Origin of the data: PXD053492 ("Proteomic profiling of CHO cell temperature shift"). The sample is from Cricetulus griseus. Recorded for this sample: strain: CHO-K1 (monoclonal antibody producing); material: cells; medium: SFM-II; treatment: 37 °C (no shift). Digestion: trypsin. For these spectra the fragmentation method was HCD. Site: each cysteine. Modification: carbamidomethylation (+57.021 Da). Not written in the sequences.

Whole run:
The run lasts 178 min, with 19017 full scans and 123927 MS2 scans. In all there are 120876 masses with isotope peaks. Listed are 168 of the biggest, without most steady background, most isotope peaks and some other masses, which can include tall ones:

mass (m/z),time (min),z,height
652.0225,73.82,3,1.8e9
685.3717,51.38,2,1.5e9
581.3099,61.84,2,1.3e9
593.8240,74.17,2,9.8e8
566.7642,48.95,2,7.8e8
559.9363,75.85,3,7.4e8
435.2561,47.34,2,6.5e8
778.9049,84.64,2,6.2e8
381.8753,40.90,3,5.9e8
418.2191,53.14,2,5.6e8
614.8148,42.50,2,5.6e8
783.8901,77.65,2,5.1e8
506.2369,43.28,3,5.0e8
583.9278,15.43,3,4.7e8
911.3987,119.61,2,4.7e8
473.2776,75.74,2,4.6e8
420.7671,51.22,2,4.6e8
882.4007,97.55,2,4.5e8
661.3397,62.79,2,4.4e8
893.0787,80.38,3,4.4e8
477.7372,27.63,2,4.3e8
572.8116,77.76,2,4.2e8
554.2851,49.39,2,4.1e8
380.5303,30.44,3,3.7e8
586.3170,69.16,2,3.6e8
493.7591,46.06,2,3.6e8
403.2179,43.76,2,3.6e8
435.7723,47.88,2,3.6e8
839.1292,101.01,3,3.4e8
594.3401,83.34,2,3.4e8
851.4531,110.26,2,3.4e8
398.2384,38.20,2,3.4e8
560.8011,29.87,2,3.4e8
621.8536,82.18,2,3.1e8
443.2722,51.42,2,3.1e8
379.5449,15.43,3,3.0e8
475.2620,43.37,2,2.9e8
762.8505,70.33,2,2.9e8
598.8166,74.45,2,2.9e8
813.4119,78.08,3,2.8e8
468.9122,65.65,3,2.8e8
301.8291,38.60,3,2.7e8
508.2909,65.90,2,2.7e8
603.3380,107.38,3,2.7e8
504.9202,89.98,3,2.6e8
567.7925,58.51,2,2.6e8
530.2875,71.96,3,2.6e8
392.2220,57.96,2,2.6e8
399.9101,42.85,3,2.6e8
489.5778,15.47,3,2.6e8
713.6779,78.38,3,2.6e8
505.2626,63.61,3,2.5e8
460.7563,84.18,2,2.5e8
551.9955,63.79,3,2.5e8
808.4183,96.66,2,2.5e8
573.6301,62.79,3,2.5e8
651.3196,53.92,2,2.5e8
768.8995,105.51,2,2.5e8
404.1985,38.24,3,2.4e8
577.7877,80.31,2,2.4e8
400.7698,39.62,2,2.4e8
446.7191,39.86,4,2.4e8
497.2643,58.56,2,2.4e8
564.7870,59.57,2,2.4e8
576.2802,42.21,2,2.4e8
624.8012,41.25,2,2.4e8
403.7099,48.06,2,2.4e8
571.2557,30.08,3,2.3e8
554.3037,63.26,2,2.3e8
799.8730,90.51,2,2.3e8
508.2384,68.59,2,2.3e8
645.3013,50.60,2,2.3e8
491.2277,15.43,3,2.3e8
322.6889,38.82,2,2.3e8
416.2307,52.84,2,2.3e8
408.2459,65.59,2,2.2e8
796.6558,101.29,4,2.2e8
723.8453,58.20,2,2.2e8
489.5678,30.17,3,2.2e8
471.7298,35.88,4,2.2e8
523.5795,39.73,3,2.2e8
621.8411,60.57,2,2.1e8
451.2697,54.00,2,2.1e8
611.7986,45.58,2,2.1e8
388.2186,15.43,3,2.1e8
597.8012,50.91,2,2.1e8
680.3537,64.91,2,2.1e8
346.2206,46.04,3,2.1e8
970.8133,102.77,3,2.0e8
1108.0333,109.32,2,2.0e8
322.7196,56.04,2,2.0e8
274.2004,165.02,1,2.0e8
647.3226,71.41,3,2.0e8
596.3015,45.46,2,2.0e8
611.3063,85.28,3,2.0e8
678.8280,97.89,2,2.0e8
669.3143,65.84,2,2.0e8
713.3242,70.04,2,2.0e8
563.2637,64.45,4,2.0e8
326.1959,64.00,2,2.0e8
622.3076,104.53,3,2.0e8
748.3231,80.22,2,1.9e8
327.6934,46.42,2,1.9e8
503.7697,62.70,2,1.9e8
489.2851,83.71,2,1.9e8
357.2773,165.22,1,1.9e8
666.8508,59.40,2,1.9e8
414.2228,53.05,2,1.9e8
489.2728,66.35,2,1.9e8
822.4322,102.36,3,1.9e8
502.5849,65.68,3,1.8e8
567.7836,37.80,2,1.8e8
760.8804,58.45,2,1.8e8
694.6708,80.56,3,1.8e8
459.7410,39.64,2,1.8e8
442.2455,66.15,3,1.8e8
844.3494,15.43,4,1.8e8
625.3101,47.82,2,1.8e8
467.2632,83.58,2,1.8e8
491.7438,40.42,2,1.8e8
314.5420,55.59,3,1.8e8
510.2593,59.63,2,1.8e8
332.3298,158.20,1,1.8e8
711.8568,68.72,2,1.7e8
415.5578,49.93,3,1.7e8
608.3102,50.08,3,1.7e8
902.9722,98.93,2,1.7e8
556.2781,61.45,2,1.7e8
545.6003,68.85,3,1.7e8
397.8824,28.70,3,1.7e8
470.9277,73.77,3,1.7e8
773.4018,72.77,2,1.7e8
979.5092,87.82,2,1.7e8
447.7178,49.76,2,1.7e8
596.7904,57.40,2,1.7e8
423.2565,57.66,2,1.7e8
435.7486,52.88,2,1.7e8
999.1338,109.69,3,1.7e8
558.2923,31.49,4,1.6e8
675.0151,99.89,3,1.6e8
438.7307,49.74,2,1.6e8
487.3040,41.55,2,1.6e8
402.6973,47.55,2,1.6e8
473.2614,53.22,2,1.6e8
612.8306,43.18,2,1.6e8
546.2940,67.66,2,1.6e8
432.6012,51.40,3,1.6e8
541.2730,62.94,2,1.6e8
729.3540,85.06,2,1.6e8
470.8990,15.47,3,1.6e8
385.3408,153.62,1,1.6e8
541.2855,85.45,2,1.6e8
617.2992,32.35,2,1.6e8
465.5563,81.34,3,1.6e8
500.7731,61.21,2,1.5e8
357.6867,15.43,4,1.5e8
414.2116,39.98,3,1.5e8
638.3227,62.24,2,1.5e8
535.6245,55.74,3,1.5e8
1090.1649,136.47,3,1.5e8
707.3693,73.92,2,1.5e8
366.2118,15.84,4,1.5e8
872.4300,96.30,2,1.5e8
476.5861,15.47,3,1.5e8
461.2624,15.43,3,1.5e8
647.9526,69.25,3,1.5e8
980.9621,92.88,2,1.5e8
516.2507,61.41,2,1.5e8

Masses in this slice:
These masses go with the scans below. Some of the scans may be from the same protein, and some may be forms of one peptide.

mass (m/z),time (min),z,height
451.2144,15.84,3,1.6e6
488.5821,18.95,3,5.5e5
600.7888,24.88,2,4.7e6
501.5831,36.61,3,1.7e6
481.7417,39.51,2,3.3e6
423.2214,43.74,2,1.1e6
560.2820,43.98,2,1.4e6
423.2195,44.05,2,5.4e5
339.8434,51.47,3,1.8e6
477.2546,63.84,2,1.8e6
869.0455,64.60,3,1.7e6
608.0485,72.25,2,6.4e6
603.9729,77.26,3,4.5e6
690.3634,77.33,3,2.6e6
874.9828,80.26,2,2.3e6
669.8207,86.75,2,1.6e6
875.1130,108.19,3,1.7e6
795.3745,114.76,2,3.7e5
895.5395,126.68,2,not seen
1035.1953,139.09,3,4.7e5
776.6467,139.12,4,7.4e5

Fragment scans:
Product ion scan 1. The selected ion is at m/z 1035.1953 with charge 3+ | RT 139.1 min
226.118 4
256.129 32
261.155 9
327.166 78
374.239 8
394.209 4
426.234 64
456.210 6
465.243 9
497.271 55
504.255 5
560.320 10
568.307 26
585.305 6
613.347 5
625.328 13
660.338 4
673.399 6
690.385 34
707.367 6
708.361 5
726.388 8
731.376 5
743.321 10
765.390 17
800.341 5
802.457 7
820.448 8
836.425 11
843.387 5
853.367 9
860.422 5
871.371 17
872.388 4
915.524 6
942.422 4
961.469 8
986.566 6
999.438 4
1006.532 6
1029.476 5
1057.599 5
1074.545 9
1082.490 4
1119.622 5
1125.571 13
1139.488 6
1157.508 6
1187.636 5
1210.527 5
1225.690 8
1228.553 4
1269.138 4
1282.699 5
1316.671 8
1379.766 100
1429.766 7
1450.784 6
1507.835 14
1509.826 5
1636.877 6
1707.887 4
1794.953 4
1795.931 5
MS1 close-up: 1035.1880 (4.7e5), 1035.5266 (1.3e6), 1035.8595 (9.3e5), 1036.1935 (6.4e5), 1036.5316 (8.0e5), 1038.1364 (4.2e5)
Ion assignments:
- 1379.766: y13+
- 327.166: b4+
- 426.234: b5+
- 497.271: b6+
- 690.385: y13++
- 256.129: b3+
- 568.307: b7+
- 765.390: b10-H2O+
- 1507.835: y15+
- 1125.571: y23++
- 625.328: b8+
- 836.425: b11-H2O+
- 560.320: y4+
- 261.155: y2+
- 465.243: int. PGPAAA
- 1225.690: y11+
- 374.239: y3+
- 986.566: y8+
- 1636.877: y16+
- 1450.784: y14+
- 915.524: y7+
- 673.399: y5+
- 456.210: int. PAGTE
- 1057.599: y9+
- 708.361: b9-H2O+
- 613.347: y11++
- 1282.699: y12+
- 394.209: int. PGPAA
- 1794.953: y18+
- 226.118: int. GAP
- 1707.887: y17+
Possible peptides:
1. [Acetyl]-AAAAVAAGTGAPAGTESAEGAPGPAAALELWLNK | 99%

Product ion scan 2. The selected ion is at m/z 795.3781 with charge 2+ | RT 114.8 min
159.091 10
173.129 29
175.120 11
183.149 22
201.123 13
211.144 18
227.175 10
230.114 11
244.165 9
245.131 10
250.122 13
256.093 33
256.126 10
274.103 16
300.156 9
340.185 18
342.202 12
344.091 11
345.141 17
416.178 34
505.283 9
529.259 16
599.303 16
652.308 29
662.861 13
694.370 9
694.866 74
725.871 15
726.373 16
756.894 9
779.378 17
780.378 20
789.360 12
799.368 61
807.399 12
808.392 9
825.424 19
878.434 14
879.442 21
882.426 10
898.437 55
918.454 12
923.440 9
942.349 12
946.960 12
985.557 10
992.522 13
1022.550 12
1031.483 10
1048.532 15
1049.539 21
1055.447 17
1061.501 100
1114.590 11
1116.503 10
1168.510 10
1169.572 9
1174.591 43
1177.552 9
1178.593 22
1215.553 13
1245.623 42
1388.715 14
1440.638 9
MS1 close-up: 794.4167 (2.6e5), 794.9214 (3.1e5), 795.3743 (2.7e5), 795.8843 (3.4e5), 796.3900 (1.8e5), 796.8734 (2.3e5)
Ion assignments:
- 1061.501: y8+
- 799.368: y6+
- 898.437: y7+
- 1174.591: y9+
- 1245.623: y10+
- 416.178: b5+
- 256.093: b3-H2O+
- 652.308: y5+
- 345.141: b4+
- 529.259: b6+
- 274.103: b3+
- 230.114: int. TGA
- 175.120: y1+
Possible peptides:
1. DTGAALYVFSEFNR | 99%

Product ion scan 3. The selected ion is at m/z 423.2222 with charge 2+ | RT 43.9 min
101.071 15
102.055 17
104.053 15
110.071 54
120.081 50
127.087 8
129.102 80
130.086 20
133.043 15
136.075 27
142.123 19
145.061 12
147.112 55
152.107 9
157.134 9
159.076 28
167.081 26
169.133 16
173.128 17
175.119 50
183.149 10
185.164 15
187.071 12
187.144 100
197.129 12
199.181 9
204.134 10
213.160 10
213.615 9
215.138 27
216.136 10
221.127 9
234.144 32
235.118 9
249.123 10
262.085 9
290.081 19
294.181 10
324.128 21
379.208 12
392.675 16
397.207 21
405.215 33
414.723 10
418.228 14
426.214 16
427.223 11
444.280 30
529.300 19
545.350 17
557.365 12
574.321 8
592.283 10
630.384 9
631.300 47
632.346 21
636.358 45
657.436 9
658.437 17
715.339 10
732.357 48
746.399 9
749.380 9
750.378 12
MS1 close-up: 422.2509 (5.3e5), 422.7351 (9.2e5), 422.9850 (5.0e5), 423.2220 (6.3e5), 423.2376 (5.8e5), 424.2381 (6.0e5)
Ion assignments:
- 187.144: a2+
- 129.102: y1-H2O+
- 147.112: y1+
- 120.081: imm F
- 732.357: y6+
- 234.144: y2+
- 136.075: imm Y
- 215.138: b2+
- 397.207: y3+
- 130.086: y1-NH3+
- 197.129: b2-H2O+
- 216.136: y2-H2O+
Possible peptides:
1. LTSFYSK | 99%

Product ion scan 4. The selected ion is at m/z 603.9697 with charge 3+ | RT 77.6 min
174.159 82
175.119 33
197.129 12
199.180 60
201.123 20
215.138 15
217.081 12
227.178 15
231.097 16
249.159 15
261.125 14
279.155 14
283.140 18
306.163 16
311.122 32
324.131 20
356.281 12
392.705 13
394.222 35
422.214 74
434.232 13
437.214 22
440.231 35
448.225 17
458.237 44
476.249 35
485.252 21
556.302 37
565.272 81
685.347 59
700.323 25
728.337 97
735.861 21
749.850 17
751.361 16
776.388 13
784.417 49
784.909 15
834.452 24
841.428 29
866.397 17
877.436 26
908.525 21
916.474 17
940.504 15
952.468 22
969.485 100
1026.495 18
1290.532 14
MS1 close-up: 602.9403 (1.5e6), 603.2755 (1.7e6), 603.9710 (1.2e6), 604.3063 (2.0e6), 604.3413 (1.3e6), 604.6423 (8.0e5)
Ion assignments:
- 969.485: y8+
- 728.337: b6+
- 565.272: b5+
- 685.347: y5+
- 784.417: y6+
- 556.302: y4+
- 476.249: y8-H2O++
- 175.119: y1+
- 841.428: b7+
- 437.214: b4+
- 952.468: y8-NH3+
- 485.252: y8++
- 324.131: b3+
- 1026.495: b9+
- 283.140: b5++
- 448.225: y7-NH3++
- 306.163: y2+
- 392.705: y6++
Possible peptides:
1. HGELQYLGQVEHIMR | 99%

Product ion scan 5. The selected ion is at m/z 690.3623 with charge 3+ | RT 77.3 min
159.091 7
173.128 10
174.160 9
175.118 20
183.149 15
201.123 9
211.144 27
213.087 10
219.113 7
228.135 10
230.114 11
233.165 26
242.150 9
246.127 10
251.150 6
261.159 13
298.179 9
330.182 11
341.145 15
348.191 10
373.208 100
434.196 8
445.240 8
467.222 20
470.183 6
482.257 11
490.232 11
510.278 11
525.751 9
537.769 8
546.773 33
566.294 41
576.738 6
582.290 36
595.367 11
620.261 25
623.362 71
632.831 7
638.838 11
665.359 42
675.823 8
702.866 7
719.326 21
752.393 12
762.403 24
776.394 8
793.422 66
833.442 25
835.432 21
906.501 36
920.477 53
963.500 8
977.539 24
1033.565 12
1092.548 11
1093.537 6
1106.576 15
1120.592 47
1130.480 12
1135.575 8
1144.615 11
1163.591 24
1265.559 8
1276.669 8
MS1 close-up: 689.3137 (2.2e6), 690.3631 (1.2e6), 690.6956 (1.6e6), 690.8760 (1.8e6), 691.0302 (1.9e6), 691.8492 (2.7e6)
Ion assignments:
- 623.362: b6+
- 793.422: y6+
- 665.359: y5+
- 566.294: y4+
- 906.501: y7+
- 582.290: b11++
- 546.773: b10++
- 211.144: int. LP
- 977.539: y8+
- 1163.591: b11+
- 835.432: b8+
- 467.222: y3+
- 175.118: y1+
- 1106.576: y9+
- 183.149: int. LP-CO
- 341.145: int. PDQ
- 752.393: b14++
- 482.257: b9++
- 510.278: b5+
- 638.838: b12++
- 595.367: a6+
- 1092.548: b10+
- 213.087: int. PD
- 228.135: int. QV
- 242.150: int. LQ
- 445.240: y7-NH3++
- 1276.669: b12+
- 776.394: y6-NH3+
- 963.500: b9+
- 537.769: b10-H2O++
- 702.866: b13++
Possible peptides:
1. RPGQALPDQEALQVVYER | 99%
Probable second peptide in the scan: FLSLSAGQTTLSR [z=2] - b2+ 261.159, b3+ 348.191, y8+ 833.442, y9+ 920.477, y10+ 1033.565, y11+ 1120.592

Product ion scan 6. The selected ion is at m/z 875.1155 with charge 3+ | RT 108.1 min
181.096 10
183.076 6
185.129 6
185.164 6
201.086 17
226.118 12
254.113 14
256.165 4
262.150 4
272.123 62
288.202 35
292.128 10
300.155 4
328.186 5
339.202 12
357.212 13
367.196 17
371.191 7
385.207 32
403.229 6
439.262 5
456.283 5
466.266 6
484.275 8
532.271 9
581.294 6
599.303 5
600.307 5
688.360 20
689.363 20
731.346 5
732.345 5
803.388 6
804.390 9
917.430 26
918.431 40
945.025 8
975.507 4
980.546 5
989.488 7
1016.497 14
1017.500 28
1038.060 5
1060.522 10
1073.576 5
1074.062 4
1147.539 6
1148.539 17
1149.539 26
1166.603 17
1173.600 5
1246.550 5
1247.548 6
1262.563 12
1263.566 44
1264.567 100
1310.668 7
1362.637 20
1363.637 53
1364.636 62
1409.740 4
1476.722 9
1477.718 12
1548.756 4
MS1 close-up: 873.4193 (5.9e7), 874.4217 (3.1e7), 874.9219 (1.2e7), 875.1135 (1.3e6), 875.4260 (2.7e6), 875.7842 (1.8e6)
Ion assignments:
- 1166.603: y23++
- 292.128: b2+
- 1060.522: y10+
- 945.025: y18++
- 1310.668: y12+
- 989.488: y9+
- 1038.060: y20++
- 1173.600: y11+
- 980.546: y19++
- 262.150: y2+
- 1409.740: y13+
Possible peptides:
1. YQGEADAPVALVVHIAPDSVLTDSR | 90%

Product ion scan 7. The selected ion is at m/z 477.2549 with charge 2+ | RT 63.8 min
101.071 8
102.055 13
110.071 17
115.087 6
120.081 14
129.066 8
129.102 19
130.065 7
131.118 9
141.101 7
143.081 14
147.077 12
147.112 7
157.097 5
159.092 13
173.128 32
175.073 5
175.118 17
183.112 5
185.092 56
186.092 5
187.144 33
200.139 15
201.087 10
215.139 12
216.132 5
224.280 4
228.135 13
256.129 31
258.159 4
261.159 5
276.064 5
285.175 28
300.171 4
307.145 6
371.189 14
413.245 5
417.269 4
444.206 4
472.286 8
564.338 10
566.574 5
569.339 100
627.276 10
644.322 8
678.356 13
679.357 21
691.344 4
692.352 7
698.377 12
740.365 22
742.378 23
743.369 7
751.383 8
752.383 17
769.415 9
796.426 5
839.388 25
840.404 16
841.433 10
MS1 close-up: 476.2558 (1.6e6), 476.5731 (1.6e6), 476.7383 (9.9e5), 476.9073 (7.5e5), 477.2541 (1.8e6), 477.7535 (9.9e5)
Ion assignments:
- 569.339: y5+
- 185.092: b2+
- 256.129: b3+
- 285.175: y5++
- 175.118: y1+
- 752.383: y7-NH3+
- 102.055: imm E
- 228.135: a3+
- 698.377: y6+
- 769.415: y7+
- 472.286: y4+
- 157.097: a2+
Possible peptides:
1. [Acetyl]-AAAEPPSLR | 99%

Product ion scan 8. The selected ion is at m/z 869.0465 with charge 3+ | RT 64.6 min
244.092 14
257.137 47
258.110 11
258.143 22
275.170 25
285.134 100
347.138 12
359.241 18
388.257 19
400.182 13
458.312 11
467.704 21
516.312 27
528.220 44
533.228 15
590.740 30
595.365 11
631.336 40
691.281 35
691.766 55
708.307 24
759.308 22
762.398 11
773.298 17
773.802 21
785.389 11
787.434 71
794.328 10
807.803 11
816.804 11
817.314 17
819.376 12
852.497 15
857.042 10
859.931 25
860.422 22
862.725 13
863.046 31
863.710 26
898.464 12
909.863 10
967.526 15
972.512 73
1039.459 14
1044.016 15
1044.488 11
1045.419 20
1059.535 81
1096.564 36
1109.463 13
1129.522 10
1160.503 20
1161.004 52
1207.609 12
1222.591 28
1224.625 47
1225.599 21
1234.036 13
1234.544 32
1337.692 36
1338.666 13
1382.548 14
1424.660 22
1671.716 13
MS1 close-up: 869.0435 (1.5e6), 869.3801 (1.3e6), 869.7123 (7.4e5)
Ion assignments:
- 285.134: b2+
- 1059.535: y10+
- 972.512: y9+
- 787.434: y7+
- 691.766: b12++
- 1161.004: y21++ M+1
- 257.137: a2+
- 528.220: b5+
- 631.336: y5+
- 691.281: b6+
- 1234.544: y22++ M+1
- 863.046: precursor-NH3+++
- 590.740: b10++
- 1222.591: y11+
- 516.312: y4+
- 275.170: y2+
- 258.143: y2-NH3+
- 1424.660: y13+
- 467.704: b8++
- 773.802: b13++ M+1
- 1160.503: y21++
- 388.257: y3+
- 773.298: b13++
- 533.228: b9++
- 1382.548: b12+
- 244.092: int. DQ
- 1234.036: y22++
- 400.182: int. QGVD
- 862.725: precursor-H2O+++
- 898.464: y8-NH3+
- 819.376: b7+
- 807.803: b14-H2O++
- 816.804: b14++
Possible peptides:
1. HFGADYKDMDSDYSGQGVDQLQK isolated at M+1 | 99%

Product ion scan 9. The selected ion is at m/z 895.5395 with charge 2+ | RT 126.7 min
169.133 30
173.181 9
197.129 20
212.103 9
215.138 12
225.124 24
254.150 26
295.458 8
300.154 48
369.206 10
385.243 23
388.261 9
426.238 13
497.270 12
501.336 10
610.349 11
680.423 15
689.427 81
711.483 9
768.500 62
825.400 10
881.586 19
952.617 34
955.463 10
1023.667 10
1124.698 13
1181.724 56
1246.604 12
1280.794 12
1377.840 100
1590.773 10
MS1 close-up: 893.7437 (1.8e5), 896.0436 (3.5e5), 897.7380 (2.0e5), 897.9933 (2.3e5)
Ion assignments:
- 1377.840: y15+
- 689.427: y15++
- 768.500: y8+
- 1181.724: y13+
- 300.154: b3+
- 952.617: y10+
- 169.133: int. PV-CO
- 254.150: int. PVG
- 225.124: b2-H2O+
- 197.129: int. PV
- 881.586: y9+
- 680.423: y15-H2O++
- 426.238: int. PVGTA
- 1124.698: y12+
- 215.138: a2+
- 1280.794: y14+
- 497.270: int. PVGTAA
- 1023.667: y11+
- 501.336: y5+
- 388.261: y4+
- 711.483: y7+
Possible peptides:
1. ELGLPVGTAAIGPIIAAVK | 99%

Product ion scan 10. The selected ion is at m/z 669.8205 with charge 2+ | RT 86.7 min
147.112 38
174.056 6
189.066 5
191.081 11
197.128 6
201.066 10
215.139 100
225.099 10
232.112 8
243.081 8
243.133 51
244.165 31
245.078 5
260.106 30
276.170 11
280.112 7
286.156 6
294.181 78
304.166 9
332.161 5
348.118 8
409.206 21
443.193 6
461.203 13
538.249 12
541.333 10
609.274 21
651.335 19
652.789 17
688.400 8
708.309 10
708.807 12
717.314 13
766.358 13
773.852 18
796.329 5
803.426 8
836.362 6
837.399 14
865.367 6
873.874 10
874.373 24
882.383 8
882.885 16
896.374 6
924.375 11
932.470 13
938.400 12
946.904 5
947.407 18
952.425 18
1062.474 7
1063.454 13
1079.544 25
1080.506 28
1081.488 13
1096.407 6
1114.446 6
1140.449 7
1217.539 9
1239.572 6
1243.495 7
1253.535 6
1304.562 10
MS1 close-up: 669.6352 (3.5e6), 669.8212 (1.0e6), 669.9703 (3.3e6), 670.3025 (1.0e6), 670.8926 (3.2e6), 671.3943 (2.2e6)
Ion assignments:
- 147.112: y1+
- 244.165: y2+
- 260.106: b2+
- 1079.544: y9+
- 932.470: y8+
- 541.333: y5+
- 688.400: y6+
- 232.112: a2+
- 803.426: y7+
- 1239.572: y10+
Possible peptides:
1. VCFEDFPTVPK | 99%

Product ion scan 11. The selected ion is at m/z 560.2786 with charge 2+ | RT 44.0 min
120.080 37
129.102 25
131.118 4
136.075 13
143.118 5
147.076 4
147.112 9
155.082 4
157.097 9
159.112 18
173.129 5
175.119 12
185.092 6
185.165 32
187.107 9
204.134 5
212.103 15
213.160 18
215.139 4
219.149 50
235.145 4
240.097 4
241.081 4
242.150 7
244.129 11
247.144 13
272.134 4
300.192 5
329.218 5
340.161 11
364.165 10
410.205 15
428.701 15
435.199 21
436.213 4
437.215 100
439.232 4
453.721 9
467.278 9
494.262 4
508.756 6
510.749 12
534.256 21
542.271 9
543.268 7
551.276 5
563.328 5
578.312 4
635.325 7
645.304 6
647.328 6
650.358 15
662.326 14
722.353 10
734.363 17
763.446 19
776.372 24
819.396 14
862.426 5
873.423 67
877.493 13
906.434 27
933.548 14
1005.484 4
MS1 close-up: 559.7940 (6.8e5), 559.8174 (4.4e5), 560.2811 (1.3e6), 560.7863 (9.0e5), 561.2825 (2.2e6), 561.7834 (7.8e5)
Ion assignments:
- 437.215: y8++
- 873.423: y8+
- 219.149: a2+
- 120.080: imm F
- 129.102: y1-H2O+
- 776.372: y7+
- 435.199: y4+
- 428.701: y8-NH3++
- 212.103: int. PN
- 662.326: y6+
- 247.144: b2+
- 510.749: y9++
- 340.161: int. PNQ
- 364.165: y3+
- 147.112: y1+
- 187.107: y2-NH3+
- 645.304: y6-NH3+
- 204.134: y2+
- 551.276: precursor-H2O++
- 439.232: int. PNQV
Possible peptides:
1. VFPNQVACGK | 90%

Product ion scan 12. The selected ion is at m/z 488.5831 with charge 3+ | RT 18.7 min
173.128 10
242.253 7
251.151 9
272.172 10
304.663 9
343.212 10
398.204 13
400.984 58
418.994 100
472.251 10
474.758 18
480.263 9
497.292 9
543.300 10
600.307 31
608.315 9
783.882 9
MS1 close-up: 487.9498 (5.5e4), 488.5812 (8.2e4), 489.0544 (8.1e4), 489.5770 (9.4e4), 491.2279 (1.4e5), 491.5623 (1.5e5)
Ion assignments:
- 600.307: y6+
- 343.212: y3+
- 472.251: y4+
- 272.172: y2+
- 480.263: b5+
- 304.663: b6++
- 251.151: b2+
- 608.315: b6+
Possible peptides:
1. LHSAAQQQGAEAPR | 99%

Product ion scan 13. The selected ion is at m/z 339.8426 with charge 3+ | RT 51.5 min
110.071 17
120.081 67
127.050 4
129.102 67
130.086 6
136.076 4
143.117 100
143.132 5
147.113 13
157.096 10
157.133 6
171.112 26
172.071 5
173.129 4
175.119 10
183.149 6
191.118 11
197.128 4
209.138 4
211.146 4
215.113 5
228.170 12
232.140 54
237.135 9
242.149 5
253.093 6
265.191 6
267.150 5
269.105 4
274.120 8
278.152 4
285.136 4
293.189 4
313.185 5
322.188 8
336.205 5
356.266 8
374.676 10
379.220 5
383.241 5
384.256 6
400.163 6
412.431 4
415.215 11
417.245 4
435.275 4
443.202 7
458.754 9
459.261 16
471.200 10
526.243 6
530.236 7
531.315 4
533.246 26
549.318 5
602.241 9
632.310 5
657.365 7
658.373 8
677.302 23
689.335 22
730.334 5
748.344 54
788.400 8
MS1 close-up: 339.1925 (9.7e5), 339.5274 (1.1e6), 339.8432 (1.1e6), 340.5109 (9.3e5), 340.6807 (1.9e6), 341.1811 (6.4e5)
Ion assignments:
- 120.081: imm F
- 129.102: a2+
- 748.344: y6+
- 677.302: y5+
- 110.071: imm H
- 147.113: y1+
- 415.215: y3+
- 157.096: b2+
- 374.676: y6++
- 471.200: int. AFDH
- 530.236: y4+
- 130.086: y1-NH3+
- 400.163: int. FDH
- 242.149: int. GIA
- 730.334: y6-H2O+
- 278.152: y2+
Possible peptides:
1. VGIAFDHMK | 99%

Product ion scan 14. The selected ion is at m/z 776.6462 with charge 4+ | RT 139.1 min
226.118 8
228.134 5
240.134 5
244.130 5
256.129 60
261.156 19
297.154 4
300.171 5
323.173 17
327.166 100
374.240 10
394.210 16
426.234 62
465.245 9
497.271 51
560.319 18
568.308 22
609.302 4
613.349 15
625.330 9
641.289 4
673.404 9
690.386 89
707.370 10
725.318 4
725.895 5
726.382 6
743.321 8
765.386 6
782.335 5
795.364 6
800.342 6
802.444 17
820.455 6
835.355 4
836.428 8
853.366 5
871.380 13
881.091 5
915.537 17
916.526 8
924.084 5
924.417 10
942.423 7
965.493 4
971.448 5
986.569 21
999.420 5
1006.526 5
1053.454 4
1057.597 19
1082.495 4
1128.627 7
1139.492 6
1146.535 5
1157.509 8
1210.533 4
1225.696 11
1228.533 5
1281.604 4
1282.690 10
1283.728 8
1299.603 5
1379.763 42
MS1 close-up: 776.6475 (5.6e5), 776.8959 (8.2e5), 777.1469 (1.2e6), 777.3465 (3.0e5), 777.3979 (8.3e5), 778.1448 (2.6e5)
Same neutral mass as scan 1, at another charge and at about the same time. Shared peaks include scan 1's y5+, y7+, y8+, y9+, y11+, y11++, y13+ and y13++.
Ion assignments:
- 327.166: b4+
- 690.386: y13++
- 426.234: b5+
- 256.129: b3+
- 497.271: b6+
- 1379.763: y13+
- 568.308: b7+
- 986.569: y8+
- 1057.597: y9+
- 261.156: y2+
- 560.319: y4+
- 323.173: int. APGP
- 915.537: y7+
- 802.444: y6+
- 394.210: int. PGPAA
- 613.349: y11++
- 1225.696: y11+
- 374.240: y3+
- 625.330: b8+
- 465.245: int. PGPAAA
- 673.404: y5+
- 836.428: b11-H2O+
- 226.118: int. GAP
- 765.386: b10-H2O+
- 726.382: b9+
- 244.130: y2-NH3+
- 228.134: a3+
- 240.134: int. APA
- 300.171: int. LW
- 297.154: int. GAPA
Possible peptides:
1. [Acetyl]-AAAAVAAGTGAPAGTESAEGAPGPAAALELWLNK | 99%

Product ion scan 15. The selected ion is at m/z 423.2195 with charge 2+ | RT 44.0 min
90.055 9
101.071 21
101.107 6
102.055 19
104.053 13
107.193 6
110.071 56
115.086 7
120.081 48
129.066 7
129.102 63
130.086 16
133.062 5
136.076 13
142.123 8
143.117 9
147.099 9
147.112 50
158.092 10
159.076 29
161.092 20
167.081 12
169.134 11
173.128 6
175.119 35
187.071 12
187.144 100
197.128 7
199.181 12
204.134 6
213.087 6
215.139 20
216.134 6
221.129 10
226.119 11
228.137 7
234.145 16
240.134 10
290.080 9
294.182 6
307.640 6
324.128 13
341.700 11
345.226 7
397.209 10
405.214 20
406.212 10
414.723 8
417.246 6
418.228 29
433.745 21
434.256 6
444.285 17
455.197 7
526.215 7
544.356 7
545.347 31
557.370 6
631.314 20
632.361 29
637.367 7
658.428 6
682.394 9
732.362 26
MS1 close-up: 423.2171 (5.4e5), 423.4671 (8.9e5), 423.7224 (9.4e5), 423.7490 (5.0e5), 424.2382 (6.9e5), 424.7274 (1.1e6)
Same precursor as scan 3 and at about the same time. Recurring here: that scan's b2+, y1+, y2+, y3+ and y6+.
Ion assignments:
- 187.144: a2+
- 129.102: y1-H2O+
- 147.112: y1+
- 120.081: imm F
- 732.362: y6+
- 215.139: b2+
- 631.314: y5+
- 130.086: y1-NH3+
- 234.145: y2+
- 136.076: imm Y
- 397.209: y3+
- 197.128: b2-H2O+
- 216.134: y2-H2O+
- 101.107: imm K
- 307.640: y5-NH3++
Possible peptides:
1. LTSFYSK | 90%

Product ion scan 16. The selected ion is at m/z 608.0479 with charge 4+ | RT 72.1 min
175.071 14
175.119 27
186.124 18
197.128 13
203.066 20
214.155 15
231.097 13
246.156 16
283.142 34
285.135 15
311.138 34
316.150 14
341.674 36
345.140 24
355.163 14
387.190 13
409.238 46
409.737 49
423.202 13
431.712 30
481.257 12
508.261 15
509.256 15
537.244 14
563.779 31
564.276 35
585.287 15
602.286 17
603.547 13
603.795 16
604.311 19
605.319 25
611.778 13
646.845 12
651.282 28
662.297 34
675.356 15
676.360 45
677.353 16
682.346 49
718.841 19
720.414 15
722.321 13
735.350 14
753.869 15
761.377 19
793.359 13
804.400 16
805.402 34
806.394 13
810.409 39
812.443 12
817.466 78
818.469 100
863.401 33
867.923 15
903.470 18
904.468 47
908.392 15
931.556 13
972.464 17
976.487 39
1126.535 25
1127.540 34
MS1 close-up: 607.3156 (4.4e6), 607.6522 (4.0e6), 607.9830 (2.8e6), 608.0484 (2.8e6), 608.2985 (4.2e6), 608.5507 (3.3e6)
Ion assignments: none made
Possible peptides: unknown

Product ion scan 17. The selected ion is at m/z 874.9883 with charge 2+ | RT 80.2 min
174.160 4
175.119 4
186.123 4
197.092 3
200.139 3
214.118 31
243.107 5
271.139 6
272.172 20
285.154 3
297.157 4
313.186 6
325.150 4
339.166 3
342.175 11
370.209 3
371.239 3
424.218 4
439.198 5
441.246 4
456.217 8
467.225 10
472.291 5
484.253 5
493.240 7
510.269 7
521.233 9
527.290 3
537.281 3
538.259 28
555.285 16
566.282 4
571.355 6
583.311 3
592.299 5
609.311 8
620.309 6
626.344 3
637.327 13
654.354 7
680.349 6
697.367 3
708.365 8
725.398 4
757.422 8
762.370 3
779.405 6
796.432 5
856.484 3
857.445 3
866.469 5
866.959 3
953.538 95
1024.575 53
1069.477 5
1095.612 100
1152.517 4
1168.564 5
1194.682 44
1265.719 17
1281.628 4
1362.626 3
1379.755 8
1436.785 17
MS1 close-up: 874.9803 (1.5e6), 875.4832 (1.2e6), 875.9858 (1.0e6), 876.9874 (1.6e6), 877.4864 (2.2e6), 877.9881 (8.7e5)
Ion assignments:
- 1095.612: y11+
- 953.538: y9+
- 1024.575: y10+
- 1194.682: y12+
- 214.118: b2+
- 538.259: b6-NH3+
- 272.172: y2+
- 1436.785: y15+
- 1265.719: y13+
- 555.285: b6+
- 637.327: b7-NH3+
- 342.175: int. VGNA
- 467.225: b5-NH3+
- 1379.755: y14+
- 757.422: y7+
- 708.365: b8-NH3+
- 654.354: b7+
- 271.139: int. NVG
- 779.405: b9-NH3+
- 571.355: y5+
- 313.186: b3+
- 866.469: precursor-NH3++
- 484.253: b5+
- 243.107: int. GNA
- 796.432: b9+
- 472.291: y4+
- 175.119: y1+
- 725.398: b8+
- 186.123: a2+
- 285.154: int. NAV
- 527.290: a6+
- 197.092: b2-NH3+
- 537.281: b6-H2O+
- 856.484: y8+
- 371.239: y3+
- 370.209: b4+
- 583.311: int. PVGEVT
Possible peptides:
1. VNVGNAVAAPVGEVTVPR | 99%

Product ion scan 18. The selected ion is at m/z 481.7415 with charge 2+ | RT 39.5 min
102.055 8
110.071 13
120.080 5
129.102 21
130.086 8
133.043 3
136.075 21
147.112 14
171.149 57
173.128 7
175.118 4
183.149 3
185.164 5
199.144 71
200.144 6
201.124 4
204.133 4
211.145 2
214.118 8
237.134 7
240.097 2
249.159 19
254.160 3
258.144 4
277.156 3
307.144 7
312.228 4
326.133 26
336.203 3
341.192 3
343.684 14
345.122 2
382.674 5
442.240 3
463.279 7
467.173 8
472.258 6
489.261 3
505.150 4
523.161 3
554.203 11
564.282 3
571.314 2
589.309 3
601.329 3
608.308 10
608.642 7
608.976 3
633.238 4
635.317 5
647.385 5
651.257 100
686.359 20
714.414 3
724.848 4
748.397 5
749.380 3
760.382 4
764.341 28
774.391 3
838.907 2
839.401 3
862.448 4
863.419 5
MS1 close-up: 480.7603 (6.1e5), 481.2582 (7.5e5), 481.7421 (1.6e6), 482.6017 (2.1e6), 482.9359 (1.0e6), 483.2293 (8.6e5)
Ion assignments:
- 651.257: y5+
- 199.144: b2+
- 171.149: a2+
- 764.341: y6+
- 326.133: y5++
- 129.102: y1-H2O+
- 147.112: y1+
- 554.203: y4+
- 467.173: y3+
- 130.086: y1-NH3+
- 307.144: y2+
- 382.674: y6++
- 505.150: int. PSCC
- 312.228: b3+
- 183.149: int. IP-CO
- 133.043: imm C(cam)
- 345.122: int. PSC
- 211.145: int. IP
Possible peptides:
1. VVIPSCCK | 99%
Probable second peptide in the scan: YIPFTHGK [z=2] - y2+ 204.133, b2+ 277.156, y3+ 341.192, y4+ 442.240, y5+ 589.309, y6+ 686.359

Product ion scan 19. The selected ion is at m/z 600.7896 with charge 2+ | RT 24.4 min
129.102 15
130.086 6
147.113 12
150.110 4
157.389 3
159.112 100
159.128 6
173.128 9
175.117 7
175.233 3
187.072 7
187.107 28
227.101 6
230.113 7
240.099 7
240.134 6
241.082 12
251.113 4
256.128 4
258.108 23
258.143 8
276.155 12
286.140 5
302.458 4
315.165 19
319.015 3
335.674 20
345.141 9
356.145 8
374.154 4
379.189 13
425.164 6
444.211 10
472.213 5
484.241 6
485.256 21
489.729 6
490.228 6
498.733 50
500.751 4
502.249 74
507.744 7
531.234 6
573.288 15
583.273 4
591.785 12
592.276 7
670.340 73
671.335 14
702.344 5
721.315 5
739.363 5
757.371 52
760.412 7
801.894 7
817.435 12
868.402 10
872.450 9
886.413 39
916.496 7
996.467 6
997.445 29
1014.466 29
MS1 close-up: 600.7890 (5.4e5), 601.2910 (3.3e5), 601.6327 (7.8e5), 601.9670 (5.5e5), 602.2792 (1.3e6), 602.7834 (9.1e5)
Ion assignments:
- 159.112: a2+
- 502.249: y4+
- 670.340: y6+
- 757.371: y7+
- 498.733: y9-H2O++
- 886.413: y8+
- 1014.466: y9+
- 997.445: y9-NH3+
- 187.107: b2+
- 258.108: int. QE
- 335.674: y6++
- 315.165: b3+
- 129.102: y1-H2O+
- 573.288: y5+
- 379.189: y7++
- 276.155: y2+
- 147.113: y1+
- 591.785: precursor-H2O++
- 868.402: y8-H2O+
- 444.211: b4+
- 345.141: int. QES
- 356.145: int. PEE
- 258.143: y2-H2O+
- 592.276: precursor-NH3++
- 507.744: y9++
- 230.113: int. QE-CO
- 240.099: int. QE-H2O
- 484.241: y4-H2O+
- 996.467: y9-H2O+
- 531.234: b5+
- 227.101: int. PE
- 130.086: y1-NH3+
- 739.363: y7-H2O+
- 256.128: int. SPA
Possible peptides:
1. SVQESPAPEEK | 99%

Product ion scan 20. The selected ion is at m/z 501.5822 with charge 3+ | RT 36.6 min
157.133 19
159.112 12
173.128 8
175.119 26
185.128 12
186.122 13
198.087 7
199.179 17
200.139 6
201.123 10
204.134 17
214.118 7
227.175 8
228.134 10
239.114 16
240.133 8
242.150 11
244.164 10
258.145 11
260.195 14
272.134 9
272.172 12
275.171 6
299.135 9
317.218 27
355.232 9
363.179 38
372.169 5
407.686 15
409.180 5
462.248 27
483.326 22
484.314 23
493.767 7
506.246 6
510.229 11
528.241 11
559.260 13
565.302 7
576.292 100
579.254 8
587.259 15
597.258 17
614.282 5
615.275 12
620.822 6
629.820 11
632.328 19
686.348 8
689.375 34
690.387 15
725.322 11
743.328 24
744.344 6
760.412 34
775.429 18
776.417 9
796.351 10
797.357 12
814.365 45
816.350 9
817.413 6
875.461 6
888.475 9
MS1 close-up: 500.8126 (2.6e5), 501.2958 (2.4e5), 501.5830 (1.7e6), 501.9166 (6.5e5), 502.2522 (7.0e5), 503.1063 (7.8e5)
Ion assignments:
- 576.292: y5+
- 814.365: b8+
- 363.179: y3+
- 689.375: y6+
- 760.412: y7+
- 462.248: y4+
- 175.119: y1+
- 743.328: b7+
- 157.133: int. AI-CO
- 597.258: b6-H2O+
- 239.114: b2+
- 407.686: b8++
- 559.260: y5-NH3+
- 186.122: int. NV-CO
- 185.128: int. AI
- 615.275: b6+
- 528.241: b5+
- 725.322: b7-H2O+
- 510.229: b5-H2O+
- 796.351: b8-H2O+
- 228.134: int. IN
- 299.135: b6-H2O++
- 888.475: y8+
- 214.118: int. NV
- 200.139: int. IN-CO
- 372.169: b7++
- 409.180: b4-H2O+
Possible peptides:
1. THSTTSQAINVGMR | 99%

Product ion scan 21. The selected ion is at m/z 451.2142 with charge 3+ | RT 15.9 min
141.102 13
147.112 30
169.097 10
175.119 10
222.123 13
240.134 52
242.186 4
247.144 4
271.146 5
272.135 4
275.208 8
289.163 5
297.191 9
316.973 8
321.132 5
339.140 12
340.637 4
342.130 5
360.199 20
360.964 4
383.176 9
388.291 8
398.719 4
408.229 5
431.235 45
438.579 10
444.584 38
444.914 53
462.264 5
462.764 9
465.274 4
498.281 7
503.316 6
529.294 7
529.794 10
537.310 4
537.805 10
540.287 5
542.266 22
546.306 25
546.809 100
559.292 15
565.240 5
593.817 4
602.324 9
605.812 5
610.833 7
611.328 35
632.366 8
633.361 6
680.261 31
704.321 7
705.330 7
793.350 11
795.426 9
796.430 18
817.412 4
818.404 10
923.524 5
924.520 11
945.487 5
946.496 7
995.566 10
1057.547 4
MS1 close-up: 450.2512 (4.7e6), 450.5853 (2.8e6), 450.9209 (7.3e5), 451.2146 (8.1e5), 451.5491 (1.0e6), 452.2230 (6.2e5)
Ion assignments:
- 431.235: y4+
- 680.261: b6+
- 542.266: y5-NH3+
- 360.199: y3+
- 559.292: y5+
- 339.140: b3+
- 793.350: b7+
- 175.119: y1+
- 321.132: b3-H2O+
- 342.130: int. PED
- 289.163: y2+
- 565.240: b5+
- 272.135: y2-NH3+
- 340.637: b6++
Possible peptides:
1. SNHPEDLQAANR | 99%

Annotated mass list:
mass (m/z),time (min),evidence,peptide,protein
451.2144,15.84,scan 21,SNHPEDLQAANR,ADP-ribosylation factor-binding protein GGA2 isoform X4 (A0A8C2MHD1)
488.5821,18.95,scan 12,LHSAAQQQGAEAPR,Tyms
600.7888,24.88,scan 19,SVQESPAPEEK,Elac2
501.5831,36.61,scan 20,THSTTSQAINVGMR,Elac2
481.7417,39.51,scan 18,VVIPSCCK,ADP-ribosylation factor-binding protein GGA2 isoform X4 (A0A8C2MHD1)
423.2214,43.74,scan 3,LTSFYSK,Elac2
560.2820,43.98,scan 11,VFPNQVACGK,ADP-ribosylation factor-binding protein GGA2 isoform X4 (A0A8C2MHD1)
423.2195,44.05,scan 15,LTSFYSK,Elac2
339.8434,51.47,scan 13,VGIAFDHMK,Elac2
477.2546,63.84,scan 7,[Acetyl]-AAAEPPSLR,Prp4k
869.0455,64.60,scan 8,HFGADYKDMDSDYSGQGVDQLQK isolated at M+1,Tyms
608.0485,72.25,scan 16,no label,-
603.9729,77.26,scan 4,HGELQYLGQVEHIMR,Tyms
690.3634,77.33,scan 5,RPGQALPDQEALQVVYER,ADP-ribosylation factor-binding protein GGA2 isoform X4 (A0A8C2MHD1)
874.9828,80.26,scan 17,VNVGNAVAAPVGEVTVPR,ADP-ribosylation factor-binding protein GGA2 isoform X4 (A0A8C2MHD1)
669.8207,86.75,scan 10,VCFEDFPTVPK,Elac2
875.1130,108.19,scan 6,YQGEADAPVALVVHIAPDSVLTDSR,Elac2
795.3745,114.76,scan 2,DTGAALYVFSEFNR,Elac2
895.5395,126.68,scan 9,ELGLPVGTAAIGPIIAAVK,Elac2
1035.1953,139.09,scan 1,[Acetyl]-AAAAVAAGTGAPAGTESAEGAPGPAAALELWLNK,ADP-ribosylation factor-binding protein GGA2 isoform X4 (A0A8C2MHD1)
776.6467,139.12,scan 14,[Acetyl]-AAAAVAAGTGAPAGTESAEGAPGPAAALELWLNK,ADP-ribosylation factor-binding protein GGA2 isoform X4 (A0A8C2MHD1)

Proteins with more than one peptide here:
- Scans 1, 5, 11, 14, 17, 18 and 21: 6 peptides of ADP-ribosylation factor-binding protein GGA2 isoform X4 (LOC100754853, A0A8C2MHD1). These scans cover residues 2-35, 204-215, 257-274, 321-348 and 379-386 of its 605 residues.
- Scans 2, 3, 6, 9, 10, 13, 15, 19 and 20: 8 peptides of Zinc phosphodiesterase ELAC protein 2 (Elac2, A0A9J7GFK2). These scans cover residues 63-76, 264-282, 332-356, 403-409, 469-479, 704-717 and 746-765 of its 854 residues.
- Scans 4, 8 and 12: 3 peptides of Thymidylate synthase (Tyms, G3IFY1). These scans cover residues 8-36 and 135-157 of its 307 residues.